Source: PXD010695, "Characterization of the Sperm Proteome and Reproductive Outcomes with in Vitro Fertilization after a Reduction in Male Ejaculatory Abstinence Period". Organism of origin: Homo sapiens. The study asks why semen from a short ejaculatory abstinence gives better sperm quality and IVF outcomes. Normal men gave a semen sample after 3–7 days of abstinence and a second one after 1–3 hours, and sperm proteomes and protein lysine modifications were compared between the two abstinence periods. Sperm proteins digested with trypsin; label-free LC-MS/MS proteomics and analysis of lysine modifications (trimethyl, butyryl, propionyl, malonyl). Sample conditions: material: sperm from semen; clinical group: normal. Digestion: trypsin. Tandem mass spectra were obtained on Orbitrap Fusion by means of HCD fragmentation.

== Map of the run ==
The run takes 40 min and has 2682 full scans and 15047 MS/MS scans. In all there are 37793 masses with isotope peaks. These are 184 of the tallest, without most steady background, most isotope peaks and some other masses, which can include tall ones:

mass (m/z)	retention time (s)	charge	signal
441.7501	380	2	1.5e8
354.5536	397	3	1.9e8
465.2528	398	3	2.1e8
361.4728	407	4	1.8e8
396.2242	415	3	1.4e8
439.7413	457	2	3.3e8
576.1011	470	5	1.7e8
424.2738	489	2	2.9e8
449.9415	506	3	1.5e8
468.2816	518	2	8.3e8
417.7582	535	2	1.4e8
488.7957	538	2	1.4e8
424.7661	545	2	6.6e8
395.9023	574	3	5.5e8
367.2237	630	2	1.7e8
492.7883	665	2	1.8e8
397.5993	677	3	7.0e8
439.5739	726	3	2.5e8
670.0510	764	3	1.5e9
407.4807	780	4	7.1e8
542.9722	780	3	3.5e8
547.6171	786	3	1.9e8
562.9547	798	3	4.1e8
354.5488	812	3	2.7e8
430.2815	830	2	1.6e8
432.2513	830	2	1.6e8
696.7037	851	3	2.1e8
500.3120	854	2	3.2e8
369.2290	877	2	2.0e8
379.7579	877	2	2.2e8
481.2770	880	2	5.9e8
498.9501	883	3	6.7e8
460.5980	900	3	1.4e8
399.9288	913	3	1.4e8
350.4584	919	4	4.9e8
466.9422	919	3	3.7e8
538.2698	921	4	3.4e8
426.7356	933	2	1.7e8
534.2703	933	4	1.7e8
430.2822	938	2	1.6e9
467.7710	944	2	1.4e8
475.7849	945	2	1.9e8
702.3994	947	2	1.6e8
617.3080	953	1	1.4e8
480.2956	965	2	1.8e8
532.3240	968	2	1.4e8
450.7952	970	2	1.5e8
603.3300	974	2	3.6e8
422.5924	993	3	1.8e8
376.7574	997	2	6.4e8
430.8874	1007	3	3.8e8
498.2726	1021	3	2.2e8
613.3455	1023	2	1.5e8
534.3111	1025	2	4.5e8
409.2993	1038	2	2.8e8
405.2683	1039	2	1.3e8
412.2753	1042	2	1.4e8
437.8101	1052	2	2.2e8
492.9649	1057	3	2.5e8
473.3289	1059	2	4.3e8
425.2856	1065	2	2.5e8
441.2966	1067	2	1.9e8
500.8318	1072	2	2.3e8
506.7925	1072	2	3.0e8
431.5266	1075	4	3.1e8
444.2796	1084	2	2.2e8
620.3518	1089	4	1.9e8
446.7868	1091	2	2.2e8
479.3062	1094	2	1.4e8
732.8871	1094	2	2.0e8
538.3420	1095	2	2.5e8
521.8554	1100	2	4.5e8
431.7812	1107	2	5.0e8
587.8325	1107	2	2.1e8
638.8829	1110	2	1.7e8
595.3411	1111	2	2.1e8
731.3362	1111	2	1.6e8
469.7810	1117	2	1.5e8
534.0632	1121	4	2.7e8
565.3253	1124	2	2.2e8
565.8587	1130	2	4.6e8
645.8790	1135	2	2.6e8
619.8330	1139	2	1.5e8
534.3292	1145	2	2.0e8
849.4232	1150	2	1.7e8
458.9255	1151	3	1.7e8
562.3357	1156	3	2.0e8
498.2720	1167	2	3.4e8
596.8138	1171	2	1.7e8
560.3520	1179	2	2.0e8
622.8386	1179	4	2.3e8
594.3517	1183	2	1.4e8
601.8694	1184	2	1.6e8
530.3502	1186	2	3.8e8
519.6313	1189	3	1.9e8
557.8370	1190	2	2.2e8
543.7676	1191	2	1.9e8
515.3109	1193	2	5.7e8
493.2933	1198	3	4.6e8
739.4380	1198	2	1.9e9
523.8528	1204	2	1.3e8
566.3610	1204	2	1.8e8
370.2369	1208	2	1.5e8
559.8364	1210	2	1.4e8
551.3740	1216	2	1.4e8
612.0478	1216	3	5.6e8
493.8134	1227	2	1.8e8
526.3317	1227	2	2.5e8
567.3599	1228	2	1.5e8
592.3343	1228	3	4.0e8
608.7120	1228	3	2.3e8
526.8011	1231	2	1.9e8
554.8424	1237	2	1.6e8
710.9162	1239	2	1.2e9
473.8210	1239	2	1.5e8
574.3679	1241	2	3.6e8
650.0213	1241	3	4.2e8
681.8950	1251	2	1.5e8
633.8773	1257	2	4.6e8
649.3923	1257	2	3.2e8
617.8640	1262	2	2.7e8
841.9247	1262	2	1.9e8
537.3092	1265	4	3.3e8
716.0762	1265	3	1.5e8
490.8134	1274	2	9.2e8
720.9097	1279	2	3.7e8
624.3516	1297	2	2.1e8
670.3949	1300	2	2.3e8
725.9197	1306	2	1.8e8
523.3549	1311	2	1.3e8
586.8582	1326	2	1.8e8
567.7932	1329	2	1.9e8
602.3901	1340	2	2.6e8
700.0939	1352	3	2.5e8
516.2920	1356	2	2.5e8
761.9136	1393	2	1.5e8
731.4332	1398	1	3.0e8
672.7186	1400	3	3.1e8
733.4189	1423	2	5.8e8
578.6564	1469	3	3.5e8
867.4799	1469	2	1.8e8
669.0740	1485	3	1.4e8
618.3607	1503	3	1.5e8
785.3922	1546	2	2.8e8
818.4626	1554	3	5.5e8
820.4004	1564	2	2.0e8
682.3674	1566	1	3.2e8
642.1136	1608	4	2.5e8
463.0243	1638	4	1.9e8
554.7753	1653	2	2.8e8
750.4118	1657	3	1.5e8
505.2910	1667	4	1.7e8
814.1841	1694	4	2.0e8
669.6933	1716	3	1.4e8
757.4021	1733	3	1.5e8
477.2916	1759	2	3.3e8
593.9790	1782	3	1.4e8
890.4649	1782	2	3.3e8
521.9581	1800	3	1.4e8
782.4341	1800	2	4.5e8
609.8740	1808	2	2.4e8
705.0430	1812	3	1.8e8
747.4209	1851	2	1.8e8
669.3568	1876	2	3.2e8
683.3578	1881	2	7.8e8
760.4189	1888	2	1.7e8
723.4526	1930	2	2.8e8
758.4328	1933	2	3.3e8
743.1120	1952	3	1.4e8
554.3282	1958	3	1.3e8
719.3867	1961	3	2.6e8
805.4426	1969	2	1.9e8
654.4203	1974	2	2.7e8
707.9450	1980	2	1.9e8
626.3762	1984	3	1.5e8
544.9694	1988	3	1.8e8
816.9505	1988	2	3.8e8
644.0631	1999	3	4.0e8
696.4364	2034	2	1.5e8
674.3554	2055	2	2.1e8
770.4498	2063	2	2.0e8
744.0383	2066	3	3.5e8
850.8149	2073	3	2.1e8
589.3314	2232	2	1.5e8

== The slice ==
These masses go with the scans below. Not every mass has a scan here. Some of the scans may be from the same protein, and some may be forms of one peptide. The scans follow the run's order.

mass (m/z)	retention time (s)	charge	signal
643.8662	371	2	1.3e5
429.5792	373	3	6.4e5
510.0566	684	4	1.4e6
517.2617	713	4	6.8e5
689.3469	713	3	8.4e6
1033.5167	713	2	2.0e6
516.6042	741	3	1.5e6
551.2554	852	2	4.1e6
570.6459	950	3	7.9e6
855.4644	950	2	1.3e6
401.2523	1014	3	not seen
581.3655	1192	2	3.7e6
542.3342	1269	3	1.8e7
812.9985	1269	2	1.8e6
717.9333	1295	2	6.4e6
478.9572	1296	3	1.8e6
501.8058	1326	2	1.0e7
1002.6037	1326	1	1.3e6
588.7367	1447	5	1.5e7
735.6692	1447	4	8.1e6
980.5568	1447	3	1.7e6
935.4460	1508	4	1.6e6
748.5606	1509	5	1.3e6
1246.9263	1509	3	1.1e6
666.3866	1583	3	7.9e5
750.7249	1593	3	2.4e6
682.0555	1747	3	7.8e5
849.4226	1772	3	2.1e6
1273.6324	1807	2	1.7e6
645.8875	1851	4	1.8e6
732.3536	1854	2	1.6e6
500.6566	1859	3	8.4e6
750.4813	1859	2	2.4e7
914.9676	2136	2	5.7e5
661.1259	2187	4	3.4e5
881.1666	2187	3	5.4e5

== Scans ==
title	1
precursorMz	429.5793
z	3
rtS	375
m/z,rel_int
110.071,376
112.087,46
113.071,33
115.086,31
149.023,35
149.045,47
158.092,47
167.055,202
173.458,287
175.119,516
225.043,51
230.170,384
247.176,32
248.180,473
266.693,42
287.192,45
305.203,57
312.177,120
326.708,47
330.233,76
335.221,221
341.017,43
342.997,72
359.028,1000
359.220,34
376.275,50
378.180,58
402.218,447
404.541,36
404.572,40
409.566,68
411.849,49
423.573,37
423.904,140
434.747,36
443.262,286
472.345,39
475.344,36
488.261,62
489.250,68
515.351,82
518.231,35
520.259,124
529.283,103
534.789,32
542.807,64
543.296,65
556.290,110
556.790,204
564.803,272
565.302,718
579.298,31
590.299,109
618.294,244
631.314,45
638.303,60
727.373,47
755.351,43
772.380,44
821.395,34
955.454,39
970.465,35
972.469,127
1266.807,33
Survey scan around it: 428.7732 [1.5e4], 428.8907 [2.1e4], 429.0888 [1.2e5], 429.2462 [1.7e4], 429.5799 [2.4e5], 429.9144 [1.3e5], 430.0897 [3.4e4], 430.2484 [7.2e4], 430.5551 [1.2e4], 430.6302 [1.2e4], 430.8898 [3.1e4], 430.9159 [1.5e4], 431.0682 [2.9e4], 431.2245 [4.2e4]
Call: (tmt)-GDSEHK(tmt)R
Probability correct: 0.99
From: Myosin-9 (MYH9, P35579)
Marked peaks: 175.119 (y1), 266.693 (y2++), 335.221 (y3++), 443.262 (y5++), 287.192 (b1), 402.218 (b2), 489.250 (b3), 618.294 (b4), 755.351 (b5), 378.180 (b5++), 158.092 (y1-NH3), 515.351 (y2-NH3), 326.708 (y3-NH3++), 434.747 (y5-NH3++), 590.299 (a4), 423.573 (parent-H2O+++), 423.904 (parent-NH3+++), 110.071 (imm(H)), 112.087 (imm(R-NH3)), 230.170 (whole tag)

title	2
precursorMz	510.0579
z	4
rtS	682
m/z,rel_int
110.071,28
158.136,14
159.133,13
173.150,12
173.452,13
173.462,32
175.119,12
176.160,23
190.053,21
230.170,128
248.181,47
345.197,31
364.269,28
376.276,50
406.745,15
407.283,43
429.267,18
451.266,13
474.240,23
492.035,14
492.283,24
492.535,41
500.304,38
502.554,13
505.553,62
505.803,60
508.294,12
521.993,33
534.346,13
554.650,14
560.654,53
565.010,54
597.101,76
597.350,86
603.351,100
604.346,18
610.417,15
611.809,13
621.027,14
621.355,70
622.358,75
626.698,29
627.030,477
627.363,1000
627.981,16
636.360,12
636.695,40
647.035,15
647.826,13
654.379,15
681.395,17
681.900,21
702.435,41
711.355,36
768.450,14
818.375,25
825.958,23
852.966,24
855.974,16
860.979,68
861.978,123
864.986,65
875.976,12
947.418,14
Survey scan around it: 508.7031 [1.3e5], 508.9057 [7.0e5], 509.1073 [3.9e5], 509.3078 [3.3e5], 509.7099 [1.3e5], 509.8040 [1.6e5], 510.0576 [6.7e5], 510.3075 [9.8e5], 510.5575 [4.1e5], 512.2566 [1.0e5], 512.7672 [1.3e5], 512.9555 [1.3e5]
Call: (tmt)-DEQSEEK(tmt)K(tmt)K(tmt)
Probability correct: 0.90
From: Myosin-9 (MYH9, P35579)
Marked peaks: 376.276 (y1), 364.269 (y3+++), 610.417 (y4++), 407.283 (y4+++), 521.993 (y7+++), 565.010 (y8+++), 345.197 (b1), 474.240 (b2), 818.375 (b5), 947.418 (b6), 554.650 (b8+++), 505.553 (parent-H2O++++), 505.803 (parent-NH3++++), 230.170 (whole tag)

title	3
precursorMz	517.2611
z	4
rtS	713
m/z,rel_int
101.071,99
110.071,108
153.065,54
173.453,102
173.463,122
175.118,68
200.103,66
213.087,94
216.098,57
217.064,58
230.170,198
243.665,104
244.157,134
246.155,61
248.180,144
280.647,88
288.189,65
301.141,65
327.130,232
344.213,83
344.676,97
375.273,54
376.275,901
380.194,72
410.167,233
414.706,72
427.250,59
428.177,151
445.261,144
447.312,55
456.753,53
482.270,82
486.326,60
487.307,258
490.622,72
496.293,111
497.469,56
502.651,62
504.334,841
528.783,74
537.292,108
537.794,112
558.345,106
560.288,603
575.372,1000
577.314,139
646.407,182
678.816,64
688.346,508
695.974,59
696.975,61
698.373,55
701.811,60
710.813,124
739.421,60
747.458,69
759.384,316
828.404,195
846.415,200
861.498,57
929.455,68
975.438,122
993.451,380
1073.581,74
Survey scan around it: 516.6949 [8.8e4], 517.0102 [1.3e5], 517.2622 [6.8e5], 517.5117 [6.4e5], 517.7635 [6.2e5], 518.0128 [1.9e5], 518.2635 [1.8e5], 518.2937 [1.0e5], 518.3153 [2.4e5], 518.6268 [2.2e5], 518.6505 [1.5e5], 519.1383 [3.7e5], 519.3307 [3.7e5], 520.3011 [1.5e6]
Call: (tmt)-NTDQASM(ox)PDNTAAQK(tmt)
Probability correct: 0.99
From: Myosin-9 (MYH9, P35579) (or a close relative)
Marked peaks: 376.275 (y1), 504.334 (y2), 575.372 (y3), 288.189 (y3++), 646.407 (y4), 747.458 (y5), 861.498 (y6), 1073.581 (y8), 537.292 (y8++), 344.213 (b1), 445.261 (b2), 560.288 (b3), 688.346 (b4), 759.384 (b5), 846.415 (b6), 993.451 (b7), 486.326 (y2-H2O), 487.307 (y2-NH3), 244.157 (y2-NH3++), 558.345 (y3-NH3), 528.783 (y8-NH3++), 427.250 (b2-H2O), 828.404 (b6-H2O), 929.455 (b7-CH4SO), 975.438 (b7-H2O), 200.103 (QA internal), 213.087 (PD internal), 216.098 (NT internal), 327.130 (PDN internal), 428.177 (PDNT internal), 101.071 (imm(Q)), 230.170 (whole tag), 537.794 (y8++ iso1)

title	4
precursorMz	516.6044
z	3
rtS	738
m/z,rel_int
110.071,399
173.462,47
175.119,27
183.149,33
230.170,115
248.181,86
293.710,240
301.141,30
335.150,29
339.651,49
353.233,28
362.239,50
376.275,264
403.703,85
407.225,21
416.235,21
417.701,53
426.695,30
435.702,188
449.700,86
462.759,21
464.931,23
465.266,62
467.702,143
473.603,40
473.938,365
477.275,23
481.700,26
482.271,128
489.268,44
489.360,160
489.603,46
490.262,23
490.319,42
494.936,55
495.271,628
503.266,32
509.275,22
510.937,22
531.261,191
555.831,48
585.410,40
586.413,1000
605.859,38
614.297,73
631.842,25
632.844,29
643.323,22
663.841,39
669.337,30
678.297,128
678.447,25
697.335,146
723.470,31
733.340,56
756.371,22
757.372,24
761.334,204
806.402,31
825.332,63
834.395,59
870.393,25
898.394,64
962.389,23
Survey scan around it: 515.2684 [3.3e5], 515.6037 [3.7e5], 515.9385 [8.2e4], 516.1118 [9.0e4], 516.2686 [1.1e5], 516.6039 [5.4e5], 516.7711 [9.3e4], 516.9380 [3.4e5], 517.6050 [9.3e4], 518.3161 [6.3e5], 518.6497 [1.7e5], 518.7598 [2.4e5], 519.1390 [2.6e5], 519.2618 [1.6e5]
Call: (tmt)-GEDM(ox)M(ox)HPLK(tmt)
Probability correct: 0.99
From: DnaJ homolog subfamily A member 2 (DNAJA2, O60884)
Marked peaks: 376.275 (y1), 489.360 (y2), 586.413 (y3), 293.710 (y3++), 723.470 (y4), 362.239 (y4++), 509.275 (y6++), 416.235 (b2), 531.261 (b3), 678.297 (b4), 825.332 (b5), 962.389 (b6), 481.700 (b6++), 477.275 (y6-CH4SO++), 614.297 (b4-CH4SO), 761.334 (b5-CH4SO), 898.394 (b6-CH4SO), 503.266 (a3), 495.271 (parent-CH4SO+++), 110.071 (imm(H)), 230.170 (whole tag)

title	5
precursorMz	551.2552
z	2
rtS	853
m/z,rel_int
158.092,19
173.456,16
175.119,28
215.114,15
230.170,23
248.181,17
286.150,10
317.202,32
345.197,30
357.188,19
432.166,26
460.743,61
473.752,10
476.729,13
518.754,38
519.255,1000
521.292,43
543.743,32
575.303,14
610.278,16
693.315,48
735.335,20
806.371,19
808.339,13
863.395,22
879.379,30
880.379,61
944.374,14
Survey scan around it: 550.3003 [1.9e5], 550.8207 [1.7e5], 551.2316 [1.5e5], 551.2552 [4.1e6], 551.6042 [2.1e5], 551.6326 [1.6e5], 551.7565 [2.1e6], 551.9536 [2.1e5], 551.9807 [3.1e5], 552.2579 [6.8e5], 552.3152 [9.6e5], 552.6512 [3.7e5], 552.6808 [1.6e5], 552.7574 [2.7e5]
Call: (tmt)-DM(ox)FC(cam)AGR
Probability correct: 0.90
From: T-complex protein 1 subunit eta (CCT7, Q99832)
Marked peaks: 175.119 (y1), 610.278 (y5), 345.197 (b1), 158.092 (y1-NH3), 215.114 (y2-NH3), 286.150 (y3-NH3), 693.315 (y6-CH4SO), 575.303 (b3-CH4SO), 735.335 (b4-CH4SO), 806.371 (b5-CH4SO), 863.395 (b6-CH4SO), 317.202 (a1), 519.255 (parent-CH4SO++), 230.170 (whole tag)

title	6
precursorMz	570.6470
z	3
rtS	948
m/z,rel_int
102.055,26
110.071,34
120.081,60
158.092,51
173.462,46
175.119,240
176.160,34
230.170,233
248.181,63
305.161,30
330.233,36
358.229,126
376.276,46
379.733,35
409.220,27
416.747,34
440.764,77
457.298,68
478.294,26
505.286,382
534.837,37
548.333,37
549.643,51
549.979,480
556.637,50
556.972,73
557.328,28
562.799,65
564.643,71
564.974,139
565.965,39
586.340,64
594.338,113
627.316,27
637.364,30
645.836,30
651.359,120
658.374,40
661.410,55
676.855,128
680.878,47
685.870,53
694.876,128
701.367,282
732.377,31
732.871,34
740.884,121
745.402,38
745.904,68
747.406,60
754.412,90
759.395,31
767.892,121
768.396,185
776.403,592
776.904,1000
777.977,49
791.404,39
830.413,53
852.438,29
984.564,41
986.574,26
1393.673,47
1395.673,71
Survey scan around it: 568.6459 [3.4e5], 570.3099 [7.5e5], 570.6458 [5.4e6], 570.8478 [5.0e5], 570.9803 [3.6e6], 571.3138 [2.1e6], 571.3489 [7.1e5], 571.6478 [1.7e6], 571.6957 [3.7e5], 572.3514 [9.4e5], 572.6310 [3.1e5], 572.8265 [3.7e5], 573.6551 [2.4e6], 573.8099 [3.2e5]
Call: (tmt)-QVEDEK(tmt)NSFR
Probability correct: 0.99
From: Myosin-9 (MYH9, P35579)
Marked peaks: 175.119 (y1), 409.220 (y3), 440.764 (y5++), 505.286 (y6++), 562.799 (y7++), 627.316 (y8++), 676.855 (y9++), 358.229 (b1), 457.298 (b2), 586.340 (b3), 701.367 (b4), 830.413 (b5), 594.338 (b6++), 651.359 (b7++), 694.876 (b8++), 158.092 (y1-NH3), 305.161 (y2-NH3), 685.870 (b8-H2O++), 330.233 (a1), 564.643 (parent-H2O+++), 564.974 (parent-NH3+++), 102.055 (imm(E)), 120.081 (imm(F)), 230.170 (whole tag)

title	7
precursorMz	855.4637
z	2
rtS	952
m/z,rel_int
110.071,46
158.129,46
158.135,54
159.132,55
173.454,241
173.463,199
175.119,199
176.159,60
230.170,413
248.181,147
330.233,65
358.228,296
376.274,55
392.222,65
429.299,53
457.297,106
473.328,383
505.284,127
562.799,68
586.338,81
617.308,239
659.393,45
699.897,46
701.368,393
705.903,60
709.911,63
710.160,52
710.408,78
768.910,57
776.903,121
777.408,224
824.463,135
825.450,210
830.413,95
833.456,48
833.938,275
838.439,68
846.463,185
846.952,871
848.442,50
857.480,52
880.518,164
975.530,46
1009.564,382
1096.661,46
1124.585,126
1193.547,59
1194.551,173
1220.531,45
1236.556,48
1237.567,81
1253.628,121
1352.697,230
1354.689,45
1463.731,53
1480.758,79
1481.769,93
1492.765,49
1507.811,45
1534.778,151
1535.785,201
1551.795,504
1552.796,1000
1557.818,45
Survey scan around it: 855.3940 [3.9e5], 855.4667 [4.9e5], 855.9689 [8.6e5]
Same neutral mass as scan 6, at another charge and at about the same time. Recurring here: that scan's b1, b2, b3, b4, b5, y1, y6++ and y7++.
Call: (tmt)-QVEDEK(tmt)NSFR
Probability correct: 0.99
From: Myosin-9 (MYH9, P35579)
Marked peaks: 175.119 (y1), 880.518 (y5), 1009.564 (y6), 505.284 (y6++), 1124.585 (y7), 562.799 (y7++), 1253.628 (y8), 1352.697 (y9), 358.228 (b1), 457.297 (b2), 586.338 (b3), 701.368 (b4), 830.413 (b5), 330.233 (a1), 429.299 (a2), 846.463 (parent-H2O++), 846.952 (parent-NH3++), 230.170 (whole tag)

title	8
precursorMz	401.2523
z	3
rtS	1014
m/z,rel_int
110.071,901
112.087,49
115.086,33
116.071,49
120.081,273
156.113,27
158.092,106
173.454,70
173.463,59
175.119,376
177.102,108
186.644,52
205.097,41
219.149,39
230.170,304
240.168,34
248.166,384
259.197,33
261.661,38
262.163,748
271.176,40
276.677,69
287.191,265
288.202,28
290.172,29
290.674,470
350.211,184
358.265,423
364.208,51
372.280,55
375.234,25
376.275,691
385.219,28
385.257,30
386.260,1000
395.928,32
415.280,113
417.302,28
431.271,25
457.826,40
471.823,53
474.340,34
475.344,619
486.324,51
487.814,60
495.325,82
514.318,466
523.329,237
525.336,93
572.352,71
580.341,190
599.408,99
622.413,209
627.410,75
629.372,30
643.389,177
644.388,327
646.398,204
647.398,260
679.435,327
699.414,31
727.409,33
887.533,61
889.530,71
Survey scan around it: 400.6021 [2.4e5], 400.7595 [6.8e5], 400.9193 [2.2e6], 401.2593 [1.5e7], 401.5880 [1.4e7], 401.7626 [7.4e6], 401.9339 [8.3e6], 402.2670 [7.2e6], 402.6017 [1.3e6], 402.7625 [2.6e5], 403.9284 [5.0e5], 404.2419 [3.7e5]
Call: (tmt)-GVHGFVK(tmt)
Probability correct: 0.99
From: Carboxypeptidase D (CPD, O75976)
Marked peaks: 376.275 (y1), 475.344 (y2), 622.413 (y3), 679.435 (y4), 287.191 (b1), 386.260 (b2), 262.163 (b3++), 580.341 (b4), 290.674 (b4++), 727.409 (b5), 364.208 (b5++), 259.197 (a1), 358.265 (a2), 495.325 (a3), 699.414 (a5), 177.102 (GF-CO internal), 205.097 (GF internal), 110.071 (imm(H)), 120.081 (imm(F)), 230.170 (whole tag)

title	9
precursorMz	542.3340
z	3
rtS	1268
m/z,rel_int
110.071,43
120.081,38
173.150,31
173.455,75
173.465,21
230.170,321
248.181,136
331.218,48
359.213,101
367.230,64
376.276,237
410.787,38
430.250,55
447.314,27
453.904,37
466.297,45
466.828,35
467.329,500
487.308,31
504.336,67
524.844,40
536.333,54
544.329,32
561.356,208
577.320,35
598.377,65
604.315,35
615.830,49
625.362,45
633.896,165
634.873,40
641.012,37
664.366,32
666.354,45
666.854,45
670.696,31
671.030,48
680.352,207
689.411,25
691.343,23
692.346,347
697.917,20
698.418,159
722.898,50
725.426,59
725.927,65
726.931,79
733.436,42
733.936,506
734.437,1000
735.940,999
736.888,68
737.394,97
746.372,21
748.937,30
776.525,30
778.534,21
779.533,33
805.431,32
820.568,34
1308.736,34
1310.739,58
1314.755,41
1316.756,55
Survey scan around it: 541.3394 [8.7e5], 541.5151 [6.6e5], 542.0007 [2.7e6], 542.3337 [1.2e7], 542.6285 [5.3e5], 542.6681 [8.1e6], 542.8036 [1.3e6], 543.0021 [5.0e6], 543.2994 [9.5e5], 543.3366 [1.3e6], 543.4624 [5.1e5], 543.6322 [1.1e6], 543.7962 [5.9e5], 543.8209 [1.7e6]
Call: (tmt)-EAFDISK(tmt)K(tmt)
Probability correct: 0.99
From: 14-3-3 protein theta (YWHAQ, P27348)
Marked peaks: 376.276 (y1), 820.568 (y3), 410.787 (y3++), 467.329 (y4++), 524.844 (y5++), 598.377 (y6++), 633.896 (y7++), 359.213 (b1), 430.250 (b2), 577.320 (b3), 692.346 (b4), 805.431 (b5), 625.362 (b7++), 331.218 (a1), 536.333 (parent-H2O+++), 120.081 (imm(F)), 230.170 (whole tag)

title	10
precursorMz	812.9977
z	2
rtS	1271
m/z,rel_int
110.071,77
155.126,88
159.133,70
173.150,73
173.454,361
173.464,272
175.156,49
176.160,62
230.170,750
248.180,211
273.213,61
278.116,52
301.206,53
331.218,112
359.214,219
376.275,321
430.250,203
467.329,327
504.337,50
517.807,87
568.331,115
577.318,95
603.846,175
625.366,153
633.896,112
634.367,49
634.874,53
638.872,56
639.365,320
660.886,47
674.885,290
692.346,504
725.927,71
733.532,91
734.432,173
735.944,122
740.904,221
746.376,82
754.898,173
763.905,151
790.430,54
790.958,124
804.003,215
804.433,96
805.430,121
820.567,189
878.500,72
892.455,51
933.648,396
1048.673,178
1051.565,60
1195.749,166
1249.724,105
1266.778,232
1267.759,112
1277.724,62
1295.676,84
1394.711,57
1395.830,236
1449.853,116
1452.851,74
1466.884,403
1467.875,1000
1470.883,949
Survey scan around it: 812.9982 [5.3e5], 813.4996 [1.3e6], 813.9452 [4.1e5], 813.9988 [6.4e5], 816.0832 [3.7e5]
Same neutral mass as scan 9, in a different charge state and at about the same time. Shared peaks include that scan's b3, b4, b5, b7++, y1, y3, y4++ and y7++.
Call: (tmt)-EAFDISK(tmt)K(tmt)
Probability correct: 0.99
From: 14-3-3 protein theta (YWHAQ, P27348)
Marked peaks: 376.275 (y1), 733.532 (y2), 820.567 (y3), 933.648 (y4), 467.329 (y4++), 1048.673 (y5), 1195.749 (y6), 1266.778 (y7), 633.896 (y7++), 359.214 (b1), 430.250 (b2), 577.318 (b3), 692.346 (b4), 805.430 (b5), 892.455 (b6), 1249.724 (b7), 625.366 (b7++), 331.218 (a1), 804.003 (parent-H2O++), 230.170 (whole tag)

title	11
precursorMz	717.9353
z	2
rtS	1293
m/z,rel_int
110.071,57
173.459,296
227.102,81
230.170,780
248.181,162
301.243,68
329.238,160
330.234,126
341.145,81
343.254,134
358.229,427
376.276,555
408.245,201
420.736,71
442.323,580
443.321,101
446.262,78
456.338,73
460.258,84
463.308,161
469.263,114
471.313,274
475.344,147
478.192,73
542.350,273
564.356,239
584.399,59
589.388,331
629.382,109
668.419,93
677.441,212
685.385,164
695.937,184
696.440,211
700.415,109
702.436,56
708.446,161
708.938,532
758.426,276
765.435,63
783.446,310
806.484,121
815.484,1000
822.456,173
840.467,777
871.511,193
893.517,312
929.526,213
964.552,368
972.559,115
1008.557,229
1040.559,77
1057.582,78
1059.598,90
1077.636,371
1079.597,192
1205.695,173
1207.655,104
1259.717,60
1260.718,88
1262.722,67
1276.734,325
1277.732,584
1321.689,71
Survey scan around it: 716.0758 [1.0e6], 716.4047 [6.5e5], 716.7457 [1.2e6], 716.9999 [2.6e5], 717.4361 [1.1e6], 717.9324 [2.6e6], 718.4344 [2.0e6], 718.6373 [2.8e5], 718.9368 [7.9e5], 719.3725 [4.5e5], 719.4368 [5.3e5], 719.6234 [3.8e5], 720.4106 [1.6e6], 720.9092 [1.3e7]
Call: (tmt)-QLASEITSK(tmt)
Probability correct: 0.99
From: Clusterin-associated protein 1 (CLUAP1, Q96AJ1)
Marked peaks: 376.276 (y1), 463.308 (y2), 564.356 (y3), 677.441 (y4), 806.484 (y5), 893.517 (y6), 964.552 (y7), 1077.636 (y8), 358.229 (b1), 471.313 (b2), 542.350 (b3), 629.382 (b4), 758.426 (b5), 871.511 (b6), 972.559 (b7), 1059.598 (b8), 330.234 (a1), 443.321 (a2), 230.170 (whole tag)

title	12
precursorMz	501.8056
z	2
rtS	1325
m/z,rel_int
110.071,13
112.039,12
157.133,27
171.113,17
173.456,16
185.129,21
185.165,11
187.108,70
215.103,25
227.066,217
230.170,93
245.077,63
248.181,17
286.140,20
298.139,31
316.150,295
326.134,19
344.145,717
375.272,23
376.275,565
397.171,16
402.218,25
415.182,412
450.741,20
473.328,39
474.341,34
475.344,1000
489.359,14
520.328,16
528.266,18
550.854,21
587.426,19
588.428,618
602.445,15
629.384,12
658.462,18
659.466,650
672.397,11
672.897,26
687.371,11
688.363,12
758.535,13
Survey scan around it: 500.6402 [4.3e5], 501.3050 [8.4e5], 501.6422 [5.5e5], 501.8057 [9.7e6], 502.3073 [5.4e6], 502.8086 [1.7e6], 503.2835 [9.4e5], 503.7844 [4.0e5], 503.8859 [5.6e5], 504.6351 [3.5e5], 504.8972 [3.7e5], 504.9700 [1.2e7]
Call: (ac)-SDVAIVK(tmt)
Probability correct: 0.99
From: RAC-alpha serine/threonine-protein kinase (AKT1, P31749)
Marked peaks: 376.275 (y1), 475.344 (y2), 588.428 (y3), 659.466 (y4), 758.535 (y5), 245.077 (b2), 344.145 (b3), 415.182 (b4), 528.266 (b5), 227.066 (b2-H2O), 326.134 (b3-H2O), 397.171 (b4-H2O), 316.150 (a3), 157.133 (AI-CO internal), 171.113 (VA internal), 185.129 (AI internal), 187.108 (DV-CO internal), 215.103 (DV internal), 286.140 (DVA internal), 230.170 (whole tag)

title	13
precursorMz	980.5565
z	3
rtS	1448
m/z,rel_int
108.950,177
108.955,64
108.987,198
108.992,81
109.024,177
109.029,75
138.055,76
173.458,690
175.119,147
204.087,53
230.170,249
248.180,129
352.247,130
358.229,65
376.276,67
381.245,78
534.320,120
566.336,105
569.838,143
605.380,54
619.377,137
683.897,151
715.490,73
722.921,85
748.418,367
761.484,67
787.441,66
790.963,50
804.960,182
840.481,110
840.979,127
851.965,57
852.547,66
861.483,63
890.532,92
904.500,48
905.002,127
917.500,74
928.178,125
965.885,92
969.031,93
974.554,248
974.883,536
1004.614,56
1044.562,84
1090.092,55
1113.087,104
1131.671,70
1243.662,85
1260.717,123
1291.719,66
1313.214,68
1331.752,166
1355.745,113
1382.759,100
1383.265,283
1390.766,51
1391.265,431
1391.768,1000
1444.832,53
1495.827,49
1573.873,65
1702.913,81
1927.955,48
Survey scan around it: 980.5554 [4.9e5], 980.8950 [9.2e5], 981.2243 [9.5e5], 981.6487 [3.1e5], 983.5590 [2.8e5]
Call: (tmt)-QK(tmt)HSQAVEELAEQLEQTK(tmt)R
Probability correct: 0.99
From: Myosin-9 (MYH9, P35579)
Marked peaks: 175.119 (y1), 761.484 (y4), 381.245 (y4++), 890.532 (y5), 1131.671 (y7), 566.336 (y7++), 1260.717 (y8), 1331.752 (y9), 1444.832 (y10), 722.921 (y10++), 1573.873 (y11), 787.441 (y11++), 1702.913 (y12), 851.965 (y12++), 1044.562 (y16++), 1113.087 (y17++), 1291.719 (y18++), 861.483 (y18+++), 358.229 (b1), 715.490 (b2), 852.547 (b3), 534.320 (b5++), 569.838 (b6++), 619.377 (b7++), 683.897 (b8++), 1495.827 (b9), 748.418 (b9++), 804.960 (b10++), 840.481 (b11++), 905.002 (b12++), 969.031 (b13++), 1090.092 (b15++), 1383.265 (b18++), 974.554 (parent-H2O+++), 974.883 (parent-NH3+++), 230.170 (whole tag), 840.979 (b11++ iso1)

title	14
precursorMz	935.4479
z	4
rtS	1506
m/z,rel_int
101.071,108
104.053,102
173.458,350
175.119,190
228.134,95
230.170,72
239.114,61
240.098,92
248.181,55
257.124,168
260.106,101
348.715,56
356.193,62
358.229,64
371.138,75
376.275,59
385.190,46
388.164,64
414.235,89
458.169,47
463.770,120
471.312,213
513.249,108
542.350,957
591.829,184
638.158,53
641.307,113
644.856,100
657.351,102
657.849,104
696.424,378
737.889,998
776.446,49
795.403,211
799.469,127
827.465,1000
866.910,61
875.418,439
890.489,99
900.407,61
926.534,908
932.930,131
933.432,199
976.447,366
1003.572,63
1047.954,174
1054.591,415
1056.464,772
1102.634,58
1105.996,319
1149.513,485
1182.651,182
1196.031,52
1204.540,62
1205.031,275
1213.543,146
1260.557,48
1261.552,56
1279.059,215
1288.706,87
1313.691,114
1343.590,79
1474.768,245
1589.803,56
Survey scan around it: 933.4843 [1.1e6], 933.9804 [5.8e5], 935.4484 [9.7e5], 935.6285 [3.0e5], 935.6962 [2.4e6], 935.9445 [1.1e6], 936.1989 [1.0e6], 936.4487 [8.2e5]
Call: (tmt)-QLAPGMVQQMQSVC(cam)SDC(cam)N(deam)GEGEVINEK(tmt)DR
Probability correct: 0.99
From: DnaJ homolog subfamily A member 2 (DNAJA2, O60884)
Marked peaks: 175.119 (y1), 776.446 (y4), 890.489 (y5), 1003.572 (y6), 1102.634 (y7), 1288.706 (y9), 644.856 (y9++), 1474.768 (y11), 737.889 (y11++), 1589.803 (y12), 795.403 (y12++), 875.418 (y13++), 932.930 (y14++), 976.447 (y15++), 1056.464 (y16++), 1105.996 (y17++), 1149.513 (y18++), 1213.543 (y19++), 1279.059 (y20++), 358.229 (b1), 471.312 (b2), 542.350 (b3), 696.424 (b5), 827.465 (b6), 926.534 (b7), 1054.591 (b8), 1182.651 (b9), 1313.691 (b10), 866.910 (y13-NH3++), 1047.954 (y16-NH3++), 1204.540 (y19-H2O++), 1205.031 (y19-NH3++), 799.469 (a6), 228.134 (VQ internal), 257.124 (QQ internal), 260.106 (QM internal), 356.193 (VQQ internal), 385.190 (PGMV internal), 388.164 (QQM internal), 513.249 (PGMVQ internal), 641.307 (PGMVQQ internal), 101.071 (imm(Q)), 104.053 (imm(M)), 230.170 (whole tag), 933.432 (y14++ iso1)

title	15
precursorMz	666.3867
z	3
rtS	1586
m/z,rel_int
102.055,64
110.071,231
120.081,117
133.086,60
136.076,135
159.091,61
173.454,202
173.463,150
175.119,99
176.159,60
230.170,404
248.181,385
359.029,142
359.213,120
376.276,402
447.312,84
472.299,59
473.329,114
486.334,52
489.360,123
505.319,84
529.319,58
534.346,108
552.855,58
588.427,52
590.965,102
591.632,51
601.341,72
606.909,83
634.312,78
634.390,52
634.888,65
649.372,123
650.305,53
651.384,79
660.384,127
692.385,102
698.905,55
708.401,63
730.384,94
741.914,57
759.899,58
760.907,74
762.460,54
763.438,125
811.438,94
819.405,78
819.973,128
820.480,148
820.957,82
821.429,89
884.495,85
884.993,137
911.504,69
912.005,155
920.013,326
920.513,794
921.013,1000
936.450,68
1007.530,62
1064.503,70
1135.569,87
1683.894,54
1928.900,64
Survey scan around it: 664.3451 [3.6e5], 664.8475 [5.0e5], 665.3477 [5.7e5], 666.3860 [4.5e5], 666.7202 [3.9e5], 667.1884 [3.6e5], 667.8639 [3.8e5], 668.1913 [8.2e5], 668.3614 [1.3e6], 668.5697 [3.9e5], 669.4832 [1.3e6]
Call: (tmt)-ELEEYLEK(tmt)EK(tmt)
Probability correct: 0.99
From: Cleavage and polyadenylation specificity factor subunit 2 (CPSF2, Q9P2I0)
Marked peaks: 376.276 (y1), 505.319 (y2), 552.855 (y5++), 634.390 (y6++), 698.905 (y7++), 763.438 (y8++), 819.973 (y9++), 359.213 (b1), 472.299 (b2), 601.341 (b3), 730.384 (b4), 1135.569 (b7), 811.438 (b9++), 660.384 (parent-H2O+++), 102.055 (imm(E)), 136.076 (imm(Y)), 230.170 (whole tag), 634.888 (y6++ iso1), 820.480 (y9++ iso1)

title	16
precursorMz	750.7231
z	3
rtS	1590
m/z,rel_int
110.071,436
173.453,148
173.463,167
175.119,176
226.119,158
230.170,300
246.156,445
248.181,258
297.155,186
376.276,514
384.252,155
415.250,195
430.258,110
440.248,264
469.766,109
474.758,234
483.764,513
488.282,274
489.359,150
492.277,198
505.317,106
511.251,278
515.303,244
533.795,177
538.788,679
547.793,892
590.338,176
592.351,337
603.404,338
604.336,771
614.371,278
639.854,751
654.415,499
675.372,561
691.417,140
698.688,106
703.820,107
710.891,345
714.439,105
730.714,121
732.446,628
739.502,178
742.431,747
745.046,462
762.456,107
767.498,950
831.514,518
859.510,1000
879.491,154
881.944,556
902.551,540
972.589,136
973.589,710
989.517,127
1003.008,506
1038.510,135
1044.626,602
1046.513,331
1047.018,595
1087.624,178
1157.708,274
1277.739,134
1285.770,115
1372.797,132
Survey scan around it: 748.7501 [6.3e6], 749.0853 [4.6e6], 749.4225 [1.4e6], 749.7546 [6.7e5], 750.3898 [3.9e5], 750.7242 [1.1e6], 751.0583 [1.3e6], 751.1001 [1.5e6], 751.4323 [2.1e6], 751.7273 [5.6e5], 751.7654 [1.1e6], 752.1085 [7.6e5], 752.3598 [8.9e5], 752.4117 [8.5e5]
Call: (tmt)-K(tmt)QELEEIC(cam)HDLEAR and a sodium ion in place of a proton (+21.982 Da), position not fixed by the fragments
Probability correct: 0.25
From: Myosin-9 (MYH9, P35579), if the peptide is right
Marked peaks: 175.119 (y1), 246.156 (y2), 488.282 (y4), 703.820 (y11++), 881.944 (b10++), 1003.008 (b12++), 745.046 (parent-NH3+++), 110.071 (imm(H)), 230.170 (whole tag)

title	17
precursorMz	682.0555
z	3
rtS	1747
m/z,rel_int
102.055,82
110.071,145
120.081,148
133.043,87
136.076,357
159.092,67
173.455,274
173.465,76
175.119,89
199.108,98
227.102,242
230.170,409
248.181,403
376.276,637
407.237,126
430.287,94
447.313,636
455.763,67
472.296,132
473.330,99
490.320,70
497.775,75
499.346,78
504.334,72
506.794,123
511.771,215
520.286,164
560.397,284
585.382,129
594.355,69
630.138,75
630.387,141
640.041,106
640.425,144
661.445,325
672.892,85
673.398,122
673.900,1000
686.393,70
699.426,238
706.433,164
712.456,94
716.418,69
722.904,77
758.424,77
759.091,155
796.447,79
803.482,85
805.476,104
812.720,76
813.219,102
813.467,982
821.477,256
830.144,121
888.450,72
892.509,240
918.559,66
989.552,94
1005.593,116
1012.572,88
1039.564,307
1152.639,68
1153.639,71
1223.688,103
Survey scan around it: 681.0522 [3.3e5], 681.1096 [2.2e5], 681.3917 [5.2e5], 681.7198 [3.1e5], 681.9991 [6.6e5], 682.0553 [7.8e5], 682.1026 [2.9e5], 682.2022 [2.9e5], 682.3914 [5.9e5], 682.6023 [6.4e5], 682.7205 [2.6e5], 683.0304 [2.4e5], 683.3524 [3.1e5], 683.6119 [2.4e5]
Call: (tmt)-EILNNPELAC(cam)TLAK(tmt)
Probability correct: 0.99
From: 14-3-3 protein theta (YWHAQ, P27348)
Marked peaks: 376.276 (y1), 447.313 (y2), 560.397 (y3), 661.445 (y4), 821.477 (y5), 892.509 (y6), 1005.593 (y7), 472.296 (b2), 585.382 (b3), 699.426 (b4), 813.467 (b5), 1039.564 (b7), 1152.639 (b8), 1223.688 (b9), 430.287 (y2-NH3), 796.447 (b5-NH3), 199.108 (PE-CO internal), 227.102 (PE internal), 102.055 (imm(E)), 133.043 (imm(C(cam))), 230.170 (whole tag), 1153.639 (b8 iso1)

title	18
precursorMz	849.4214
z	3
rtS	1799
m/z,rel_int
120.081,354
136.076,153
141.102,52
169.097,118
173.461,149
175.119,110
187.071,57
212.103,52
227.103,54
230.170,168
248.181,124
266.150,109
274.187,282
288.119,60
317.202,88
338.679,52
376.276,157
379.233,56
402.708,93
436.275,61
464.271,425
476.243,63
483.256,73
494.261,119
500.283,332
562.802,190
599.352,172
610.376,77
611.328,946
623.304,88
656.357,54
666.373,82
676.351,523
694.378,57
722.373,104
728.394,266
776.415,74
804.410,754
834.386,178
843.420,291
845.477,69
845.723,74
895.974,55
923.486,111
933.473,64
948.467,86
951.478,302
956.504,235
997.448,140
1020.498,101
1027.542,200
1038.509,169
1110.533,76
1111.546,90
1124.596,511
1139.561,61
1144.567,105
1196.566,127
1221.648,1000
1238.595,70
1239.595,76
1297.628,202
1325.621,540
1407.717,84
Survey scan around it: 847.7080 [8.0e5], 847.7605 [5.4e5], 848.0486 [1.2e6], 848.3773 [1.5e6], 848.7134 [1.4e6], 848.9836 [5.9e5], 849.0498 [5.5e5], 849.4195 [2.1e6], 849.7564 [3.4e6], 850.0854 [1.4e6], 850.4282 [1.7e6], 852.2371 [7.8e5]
Call: (tmt)-SFPDQFSTGEPPALDEVPEVR
Probability correct: 0.90
From: Carboxypeptidase D (CPD, O75976)
Marked peaks: 175.119 (y1), 274.187 (y2), 500.283 (y4), 599.352 (y5), 728.394 (y6), 843.420 (y7), 956.504 (y8), 1027.542 (y9), 1124.596 (y10), 562.802 (y10++), 1221.648 (y11), 611.328 (y11++), 1407.717 (y13), 317.202 (b1), 464.271 (b2), 676.351 (b4), 804.410 (b5), 951.478 (b6), 1038.509 (b7), 1139.561 (b8), 1325.621 (b10), 483.256 (y4-NH3), 933.473 (b6-H2O), 1020.498 (b7-H2O), 436.275 (a2), 776.415 (a5), 923.486 (a6), 1297.628 (a10), 141.102 (PA-CO internal), 169.097 (PA internal), 187.071 (GE internal), 227.103 (EP internal), 266.150 (PPA internal), 288.119 (TGE internal), 379.233 (PPAL internal), 494.261 (PPALD internal), 623.304 (PPALDE internal), 120.081 (imm(F)), 230.170 (whole tag)
Probable second peptide in the scan: (tmt)-IC(cam)DTDYIQYPNYC(cam)SFK(tmt) [z=3] - 376.276 (y1), 610.376 (y3), 834.386 (b5), 997.448 (b6), 1110.533 (b7), 1144.567 (y7), 1238.595 (b8)

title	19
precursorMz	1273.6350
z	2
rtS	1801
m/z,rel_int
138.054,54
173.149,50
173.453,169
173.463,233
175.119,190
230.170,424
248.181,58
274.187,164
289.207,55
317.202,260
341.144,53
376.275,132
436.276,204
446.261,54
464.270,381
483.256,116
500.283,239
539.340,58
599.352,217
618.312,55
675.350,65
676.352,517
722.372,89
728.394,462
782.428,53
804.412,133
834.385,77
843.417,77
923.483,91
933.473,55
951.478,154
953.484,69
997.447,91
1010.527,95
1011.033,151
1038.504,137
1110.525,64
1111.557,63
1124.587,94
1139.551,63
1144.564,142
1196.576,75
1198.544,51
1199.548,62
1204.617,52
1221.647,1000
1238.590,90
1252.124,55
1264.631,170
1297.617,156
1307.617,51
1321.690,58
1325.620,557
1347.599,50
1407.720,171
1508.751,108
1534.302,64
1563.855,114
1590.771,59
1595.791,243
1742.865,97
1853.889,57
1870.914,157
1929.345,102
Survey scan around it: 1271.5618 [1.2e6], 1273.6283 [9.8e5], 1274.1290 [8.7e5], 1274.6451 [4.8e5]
Same neutral mass as scan 18, in a different charge state and at about the same time. Shared peaks include scan 18's y2, y4, y5, y6, y7, y10, y11 and y13.
Call: (tmt)-SFPDQFSTGEPPALDEVPEVR
Probability correct: 0.99
From: Carboxypeptidase D (CPD, O75976)
Marked peaks: 175.119 (y1), 274.187 (y2), 500.283 (y4), 599.352 (y5), 728.394 (y6), 843.417 (y7), 1124.587 (y10), 1221.647 (y11), 1407.720 (y13), 1508.751 (y14), 1595.791 (y15), 1742.865 (y16), 1870.914 (y17), 317.202 (b1), 464.270 (b2), 676.352 (b4), 804.412 (b5), 951.478 (b6), 1038.504 (b7), 1139.551 (b8), 1196.576 (b9), 1325.620 (b10), 1590.771 (b13), 483.256 (y4-NH3), 1204.617 (y11-NH3), 1853.889 (y17-NH3), 446.261 (b2-H2O), 933.473 (b6-H2O), 1307.617 (b10-H2O), 289.207 (a1), 436.276 (a2), 923.483 (a6), 1111.557 (a8), 1264.631 (parent-H2O++), 341.144 (PDQ internal), 230.170 (whole tag)
Probable second peptide in the scan: (tmt)-IC(cam)DTDYIQYPNYC(cam)SFK(tmt) [z=2] - 376.275 (y1), 618.312 (b3), 834.385 (b5), 997.447 (b6), 1144.564 (y7), 1238.590 (b8)

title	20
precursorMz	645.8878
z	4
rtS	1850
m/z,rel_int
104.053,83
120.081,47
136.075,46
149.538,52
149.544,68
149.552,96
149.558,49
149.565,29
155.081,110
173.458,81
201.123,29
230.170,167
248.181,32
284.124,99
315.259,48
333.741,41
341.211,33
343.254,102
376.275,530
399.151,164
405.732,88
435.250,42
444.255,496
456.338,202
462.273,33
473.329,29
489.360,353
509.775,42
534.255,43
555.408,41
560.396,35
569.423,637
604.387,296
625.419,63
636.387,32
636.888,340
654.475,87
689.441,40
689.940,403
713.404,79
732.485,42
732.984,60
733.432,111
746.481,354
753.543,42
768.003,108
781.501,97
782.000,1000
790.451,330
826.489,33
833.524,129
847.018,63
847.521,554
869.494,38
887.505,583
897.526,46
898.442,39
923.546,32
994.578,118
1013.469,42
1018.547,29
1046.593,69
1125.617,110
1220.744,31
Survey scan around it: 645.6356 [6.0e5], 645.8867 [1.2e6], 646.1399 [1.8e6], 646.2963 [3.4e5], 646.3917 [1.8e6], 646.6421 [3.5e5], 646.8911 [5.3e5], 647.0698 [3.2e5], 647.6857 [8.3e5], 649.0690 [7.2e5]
Call: (tmt)-IILPPEK(tmt)ELAMPGEDLK(tmt)
Probability correct: 0.99
From: Elongation factor Tu, mitochondrial (TUFM, P49411)
Marked peaks: 376.275 (y1), 489.360 (y2), 604.387 (y3), 733.432 (y4), 790.451 (y5), 887.505 (y6), 444.255 (y6++), 1018.547 (y7), 509.775 (y7++), 343.254 (b1), 456.338 (b2), 569.423 (b3), 625.419 (b7++), 689.940 (b8++), 746.481 (b9++), 782.000 (b10++), 847.521 (b11++), 1046.593 (b15++), 869.494 (y6-H2O), 435.250 (y6-H2O++), 315.259 (a1), 155.081 (PG internal), 284.124 (PGE internal), 399.151 (PGED internal), 713.404 (PEK(tmt)E internal), 826.489 (PEK(tmt)EL internal), 897.526 (PEK(tmt)ELA internal), 923.546 (PPEK(tmt)EL internal), 104.053 (imm(M)), 230.170 (whole tag)

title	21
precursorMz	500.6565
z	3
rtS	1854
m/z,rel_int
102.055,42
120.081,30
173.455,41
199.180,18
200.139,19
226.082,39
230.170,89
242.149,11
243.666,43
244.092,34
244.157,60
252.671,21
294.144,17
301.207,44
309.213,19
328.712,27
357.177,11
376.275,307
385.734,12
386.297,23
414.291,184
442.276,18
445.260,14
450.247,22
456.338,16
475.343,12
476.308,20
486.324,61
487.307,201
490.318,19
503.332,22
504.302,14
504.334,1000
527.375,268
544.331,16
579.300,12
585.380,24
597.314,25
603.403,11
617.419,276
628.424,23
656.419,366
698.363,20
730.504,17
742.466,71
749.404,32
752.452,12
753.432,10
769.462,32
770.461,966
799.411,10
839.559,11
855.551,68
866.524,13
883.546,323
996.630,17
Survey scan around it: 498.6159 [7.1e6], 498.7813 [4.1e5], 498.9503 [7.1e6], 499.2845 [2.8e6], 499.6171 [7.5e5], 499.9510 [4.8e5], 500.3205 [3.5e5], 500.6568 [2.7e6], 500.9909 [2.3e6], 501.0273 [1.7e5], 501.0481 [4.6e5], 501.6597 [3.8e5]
Call: (tmt)-AIIENLIQK(tmt)
Probability correct: 0.99
From: Carboxypeptidase D (CPD, O75976)
Marked peaks: 376.275 (y1), 504.334 (y2), 252.671 (y2++), 617.419 (y3), 309.213 (y3++), 730.504 (y4), 301.207 (b1), 414.291 (b2), 527.375 (b3), 656.419 (b4), 770.461 (b5), 883.546 (b6), 996.630 (b7), 486.324 (y2-H2O), 244.157 (y2-NH3++), 752.452 (b5-H2O), 753.432 (b5-NH3), 866.524 (b6-NH3), 386.297 (a2), 628.424 (a4), 742.466 (a5), 855.551 (a6), 226.082 (EN-H2O internal), 242.149 (IQ internal), 244.092 (EN internal), 357.177 (IEN internal), 102.055 (imm(E)), 230.170 (whole tag)

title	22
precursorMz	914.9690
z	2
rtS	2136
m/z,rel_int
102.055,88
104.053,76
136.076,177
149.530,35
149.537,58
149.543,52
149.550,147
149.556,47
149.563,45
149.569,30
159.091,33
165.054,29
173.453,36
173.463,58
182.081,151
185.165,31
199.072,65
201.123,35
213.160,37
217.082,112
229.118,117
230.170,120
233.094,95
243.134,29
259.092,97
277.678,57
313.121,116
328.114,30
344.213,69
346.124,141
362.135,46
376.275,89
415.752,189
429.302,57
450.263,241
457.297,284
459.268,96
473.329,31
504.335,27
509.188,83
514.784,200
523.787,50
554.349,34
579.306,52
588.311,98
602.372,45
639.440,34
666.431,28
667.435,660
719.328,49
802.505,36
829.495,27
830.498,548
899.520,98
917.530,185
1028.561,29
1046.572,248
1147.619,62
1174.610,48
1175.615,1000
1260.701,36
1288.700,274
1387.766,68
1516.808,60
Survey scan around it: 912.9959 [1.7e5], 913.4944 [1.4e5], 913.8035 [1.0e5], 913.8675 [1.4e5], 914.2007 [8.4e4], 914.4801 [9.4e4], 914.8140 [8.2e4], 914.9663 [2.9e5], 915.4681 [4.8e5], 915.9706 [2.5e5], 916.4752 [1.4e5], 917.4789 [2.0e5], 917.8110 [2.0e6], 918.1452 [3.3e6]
Call: (tmt)-NLPIYSEEIVEMY
Probability correct: 0.99
From: Myosin-9 (MYH9, P35579)
Marked peaks: 182.081 (y1), 313.121 (y2), 344.213 (b1), 457.297 (b2), 554.349 (b3), 667.435 (b4), 830.498 (b5), 917.530 (b6), 1046.572 (b7), 1175.615 (b8), 1288.700 (b9), 1387.766 (b10), 1516.808 (b11), 899.520 (b6-H2O), 1028.561 (b7-H2O), 429.302 (a2), 639.440 (a4), 802.505 (a5), 1147.619 (a8), 1260.701 (a9), 185.165 (IV-CO internal), 199.072 (SE-H2O internal), 201.123 (VE-CO internal), 213.160 (IV internal), 217.082 (SE internal), 229.118 (VE internal), 243.134 (EI internal), 259.092 (EE internal), 328.114 (SEE-H2O internal), 346.124 (SEE internal), 509.188 (YSEE internal), 719.328 (PIYSEE internal), 102.055 (imm(E)), 104.053 (imm(M)), 136.076 (imm(Y)), 230.170 (whole tag)

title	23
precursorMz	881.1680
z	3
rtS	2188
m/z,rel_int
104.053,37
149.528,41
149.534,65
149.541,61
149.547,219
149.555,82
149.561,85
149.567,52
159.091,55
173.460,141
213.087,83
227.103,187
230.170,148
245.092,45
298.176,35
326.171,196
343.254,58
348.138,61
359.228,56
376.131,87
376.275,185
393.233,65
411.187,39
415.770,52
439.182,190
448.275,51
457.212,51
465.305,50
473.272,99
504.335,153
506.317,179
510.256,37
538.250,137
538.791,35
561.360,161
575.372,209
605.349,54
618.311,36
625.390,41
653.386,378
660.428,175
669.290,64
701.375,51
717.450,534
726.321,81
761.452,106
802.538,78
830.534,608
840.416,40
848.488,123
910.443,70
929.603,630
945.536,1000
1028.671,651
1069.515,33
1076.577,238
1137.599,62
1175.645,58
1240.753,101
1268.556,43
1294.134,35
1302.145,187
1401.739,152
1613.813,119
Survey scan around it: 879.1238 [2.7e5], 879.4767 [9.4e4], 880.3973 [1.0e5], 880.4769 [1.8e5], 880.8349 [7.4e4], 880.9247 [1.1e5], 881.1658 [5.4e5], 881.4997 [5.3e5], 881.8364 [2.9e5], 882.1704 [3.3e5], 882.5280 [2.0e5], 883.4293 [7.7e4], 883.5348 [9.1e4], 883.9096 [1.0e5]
Call: (tmt)-AFLVGIVVPDPEVMPSWAQK(tmt)
Probability correct: 0.99
From: Long-chain-fatty-acid--CoA ligase 6 (ACSL6, Q9UKU0)
Marked peaks: 376.275 (y1), 504.335 (y2), 575.372 (y3), 761.452 (y4), 848.488 (y5), 945.536 (y6), 473.272 (y6++), 1076.577 (y7), 538.791 (y7++), 1175.645 (y8), 1401.739 (y10), 701.375 (y10++), 1613.813 (y12), 448.275 (b2), 561.360 (b3), 660.428 (b4), 717.450 (b5), 830.534 (b6), 929.603 (b7), 1028.671 (b8), 1240.753 (b10), 802.538 (a6), 213.087 (PD internal), 227.103 (PE internal), 326.171 (PEV internal), 439.182 (PDPE internal), 457.212 (PEVM internal), 538.250 (PDPEV internal), 669.290 (PDPEVM internal), 104.053 (imm(M)), 159.091 (imm(W)), 230.170 (whole tag)

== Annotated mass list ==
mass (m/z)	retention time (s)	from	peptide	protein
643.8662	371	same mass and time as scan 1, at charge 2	(tmt)-GDSEHK(tmt)R	MYH9
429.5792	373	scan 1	(tmt)-GDSEHK(tmt)R	MYH9
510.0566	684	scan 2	(tmt)-DEQSEEK(tmt)K(tmt)K(tmt)	MYH9
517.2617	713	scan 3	(tmt)-NTDQASM(ox)PDNTAAQK(tmt)	MYH9 (or a close relative)
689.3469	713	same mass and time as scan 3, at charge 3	(tmt)-NTDQASM(ox)PDNTAAQK(tmt)	MYH9 (or a close relative)
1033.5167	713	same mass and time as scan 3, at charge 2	(tmt)-NTDQASM(ox)PDNTAAQK(tmt)	MYH9 (or a close relative)
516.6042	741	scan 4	(tmt)-GEDM(ox)M(ox)HPLK(tmt)	DNAJA2
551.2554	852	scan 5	(tmt)-DM(ox)FC(cam)AGR	CCT7
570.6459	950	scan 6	(tmt)-QVEDEK(tmt)NSFR	MYH9
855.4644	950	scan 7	(tmt)-QVEDEK(tmt)NSFR	MYH9
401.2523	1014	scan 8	(tmt)-GVHGFVK(tmt)	CPD
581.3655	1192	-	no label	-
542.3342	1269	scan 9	(tmt)-EAFDISK(tmt)K(tmt)	YWHAQ
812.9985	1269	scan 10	(tmt)-EAFDISK(tmt)K(tmt)	YWHAQ
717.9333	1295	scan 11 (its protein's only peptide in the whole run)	(tmt)-QLASEITSK(tmt)	CLUAP1 (rests on one peptide)
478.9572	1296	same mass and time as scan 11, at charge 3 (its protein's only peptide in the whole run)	(tmt)-QLASEITSK(tmt)	CLUAP1 (rests on one peptide)
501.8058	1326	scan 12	(ac)-SDVAIVK(tmt)	AKT1
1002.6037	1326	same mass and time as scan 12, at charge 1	(ac)-SDVAIVK(tmt)	AKT1
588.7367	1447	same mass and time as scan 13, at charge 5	(tmt)-QK(tmt)HSQAVEELAEQLEQTK(tmt)R	MYH9
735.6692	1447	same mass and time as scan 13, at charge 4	(tmt)-QK(tmt)HSQAVEELAEQLEQTK(tmt)R	MYH9
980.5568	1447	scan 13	(tmt)-QK(tmt)HSQAVEELAEQLEQTK(tmt)R	MYH9
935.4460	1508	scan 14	(tmt)-QLAPGMVQQMQSVC(cam)SDC(cam)N(deam)GEGEVINEK(tmt)DR	DNAJA2
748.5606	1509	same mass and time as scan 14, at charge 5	(tmt)-QLAPGMVQQMQSVC(cam)SDC(cam)N(deam)GEGEVINEK(tmt)DR	DNAJA2
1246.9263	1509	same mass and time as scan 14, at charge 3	(tmt)-QLAPGMVQQMQSVC(cam)SDC(cam)N(deam)GEGEVINEK(tmt)DR	DNAJA2
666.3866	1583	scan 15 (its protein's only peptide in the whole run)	(tmt)-ELEEYLEK(tmt)EK(tmt)	CPSF2 (rests on one peptide)
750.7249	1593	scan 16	(tmt)-K(tmt)QELEEIC(cam)HDLEAR and a sodium ion in place of a proton (+21.982 Da), position not fixed by the fragments (only a guess)	MYH9, if the peptide is right
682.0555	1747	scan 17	(tmt)-EILNNPELAC(cam)TLAK(tmt)	YWHAQ
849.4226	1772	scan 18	(tmt)-SFPDQFSTGEPPALDEVPEVR	CPD
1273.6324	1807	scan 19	(tmt)-SFPDQFSTGEPPALDEVPEVR	CPD
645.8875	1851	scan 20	(tmt)-IILPPEK(tmt)ELAMPGEDLK(tmt)	TUFM
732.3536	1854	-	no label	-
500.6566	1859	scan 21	(tmt)-AIIENLIQK(tmt)	CPD
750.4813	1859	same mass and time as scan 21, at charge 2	(tmt)-AIIENLIQK(tmt)	CPD
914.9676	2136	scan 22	(tmt)-NLPIYSEEIVEMY	MYH9
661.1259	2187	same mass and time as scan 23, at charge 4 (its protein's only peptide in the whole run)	(tmt)-AFLVGIVVPDPEVMPSWAQK(tmt)	ACSL6 (rests on one peptide)
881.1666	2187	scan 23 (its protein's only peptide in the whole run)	(tmt)-AFLVGIVVPDPEVMPSWAQK(tmt)	ACSL6 (rests on one peptide)

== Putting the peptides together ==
- Scans 1, 2, 3, 6, 7, 13 and 22: 6 peptides of Myosin-9 (MYH9, P35579). These scans cover residues 126-138, 359-373, 1192-1210, 1241-1247, 1333-1342 and 1577-1585 of its 1960 residues. 1 of the peptides could also come from a close relative. Scan 16 may belong here too.
- Scans 4 and 14: 2 peptides of DnaJ homolog subfamily A member 2 (DNAJA2, O60884). These scans cover residues 113-121 and 173-201 of its 412 residues.
- Scans 8, 18, 19 and 21: 3 peptides of Carboxypeptidase D (CPD, O75976). These scans cover residues 219-239, 1078-1086 and 1214-1220 of its 1380 residues.
- Scans 9, 10 and 17: 2 peptides of 14-3-3 protein theta (YWHAQ, P27348). These scans cover residues 151-158 and 180-193 of its 245 residues.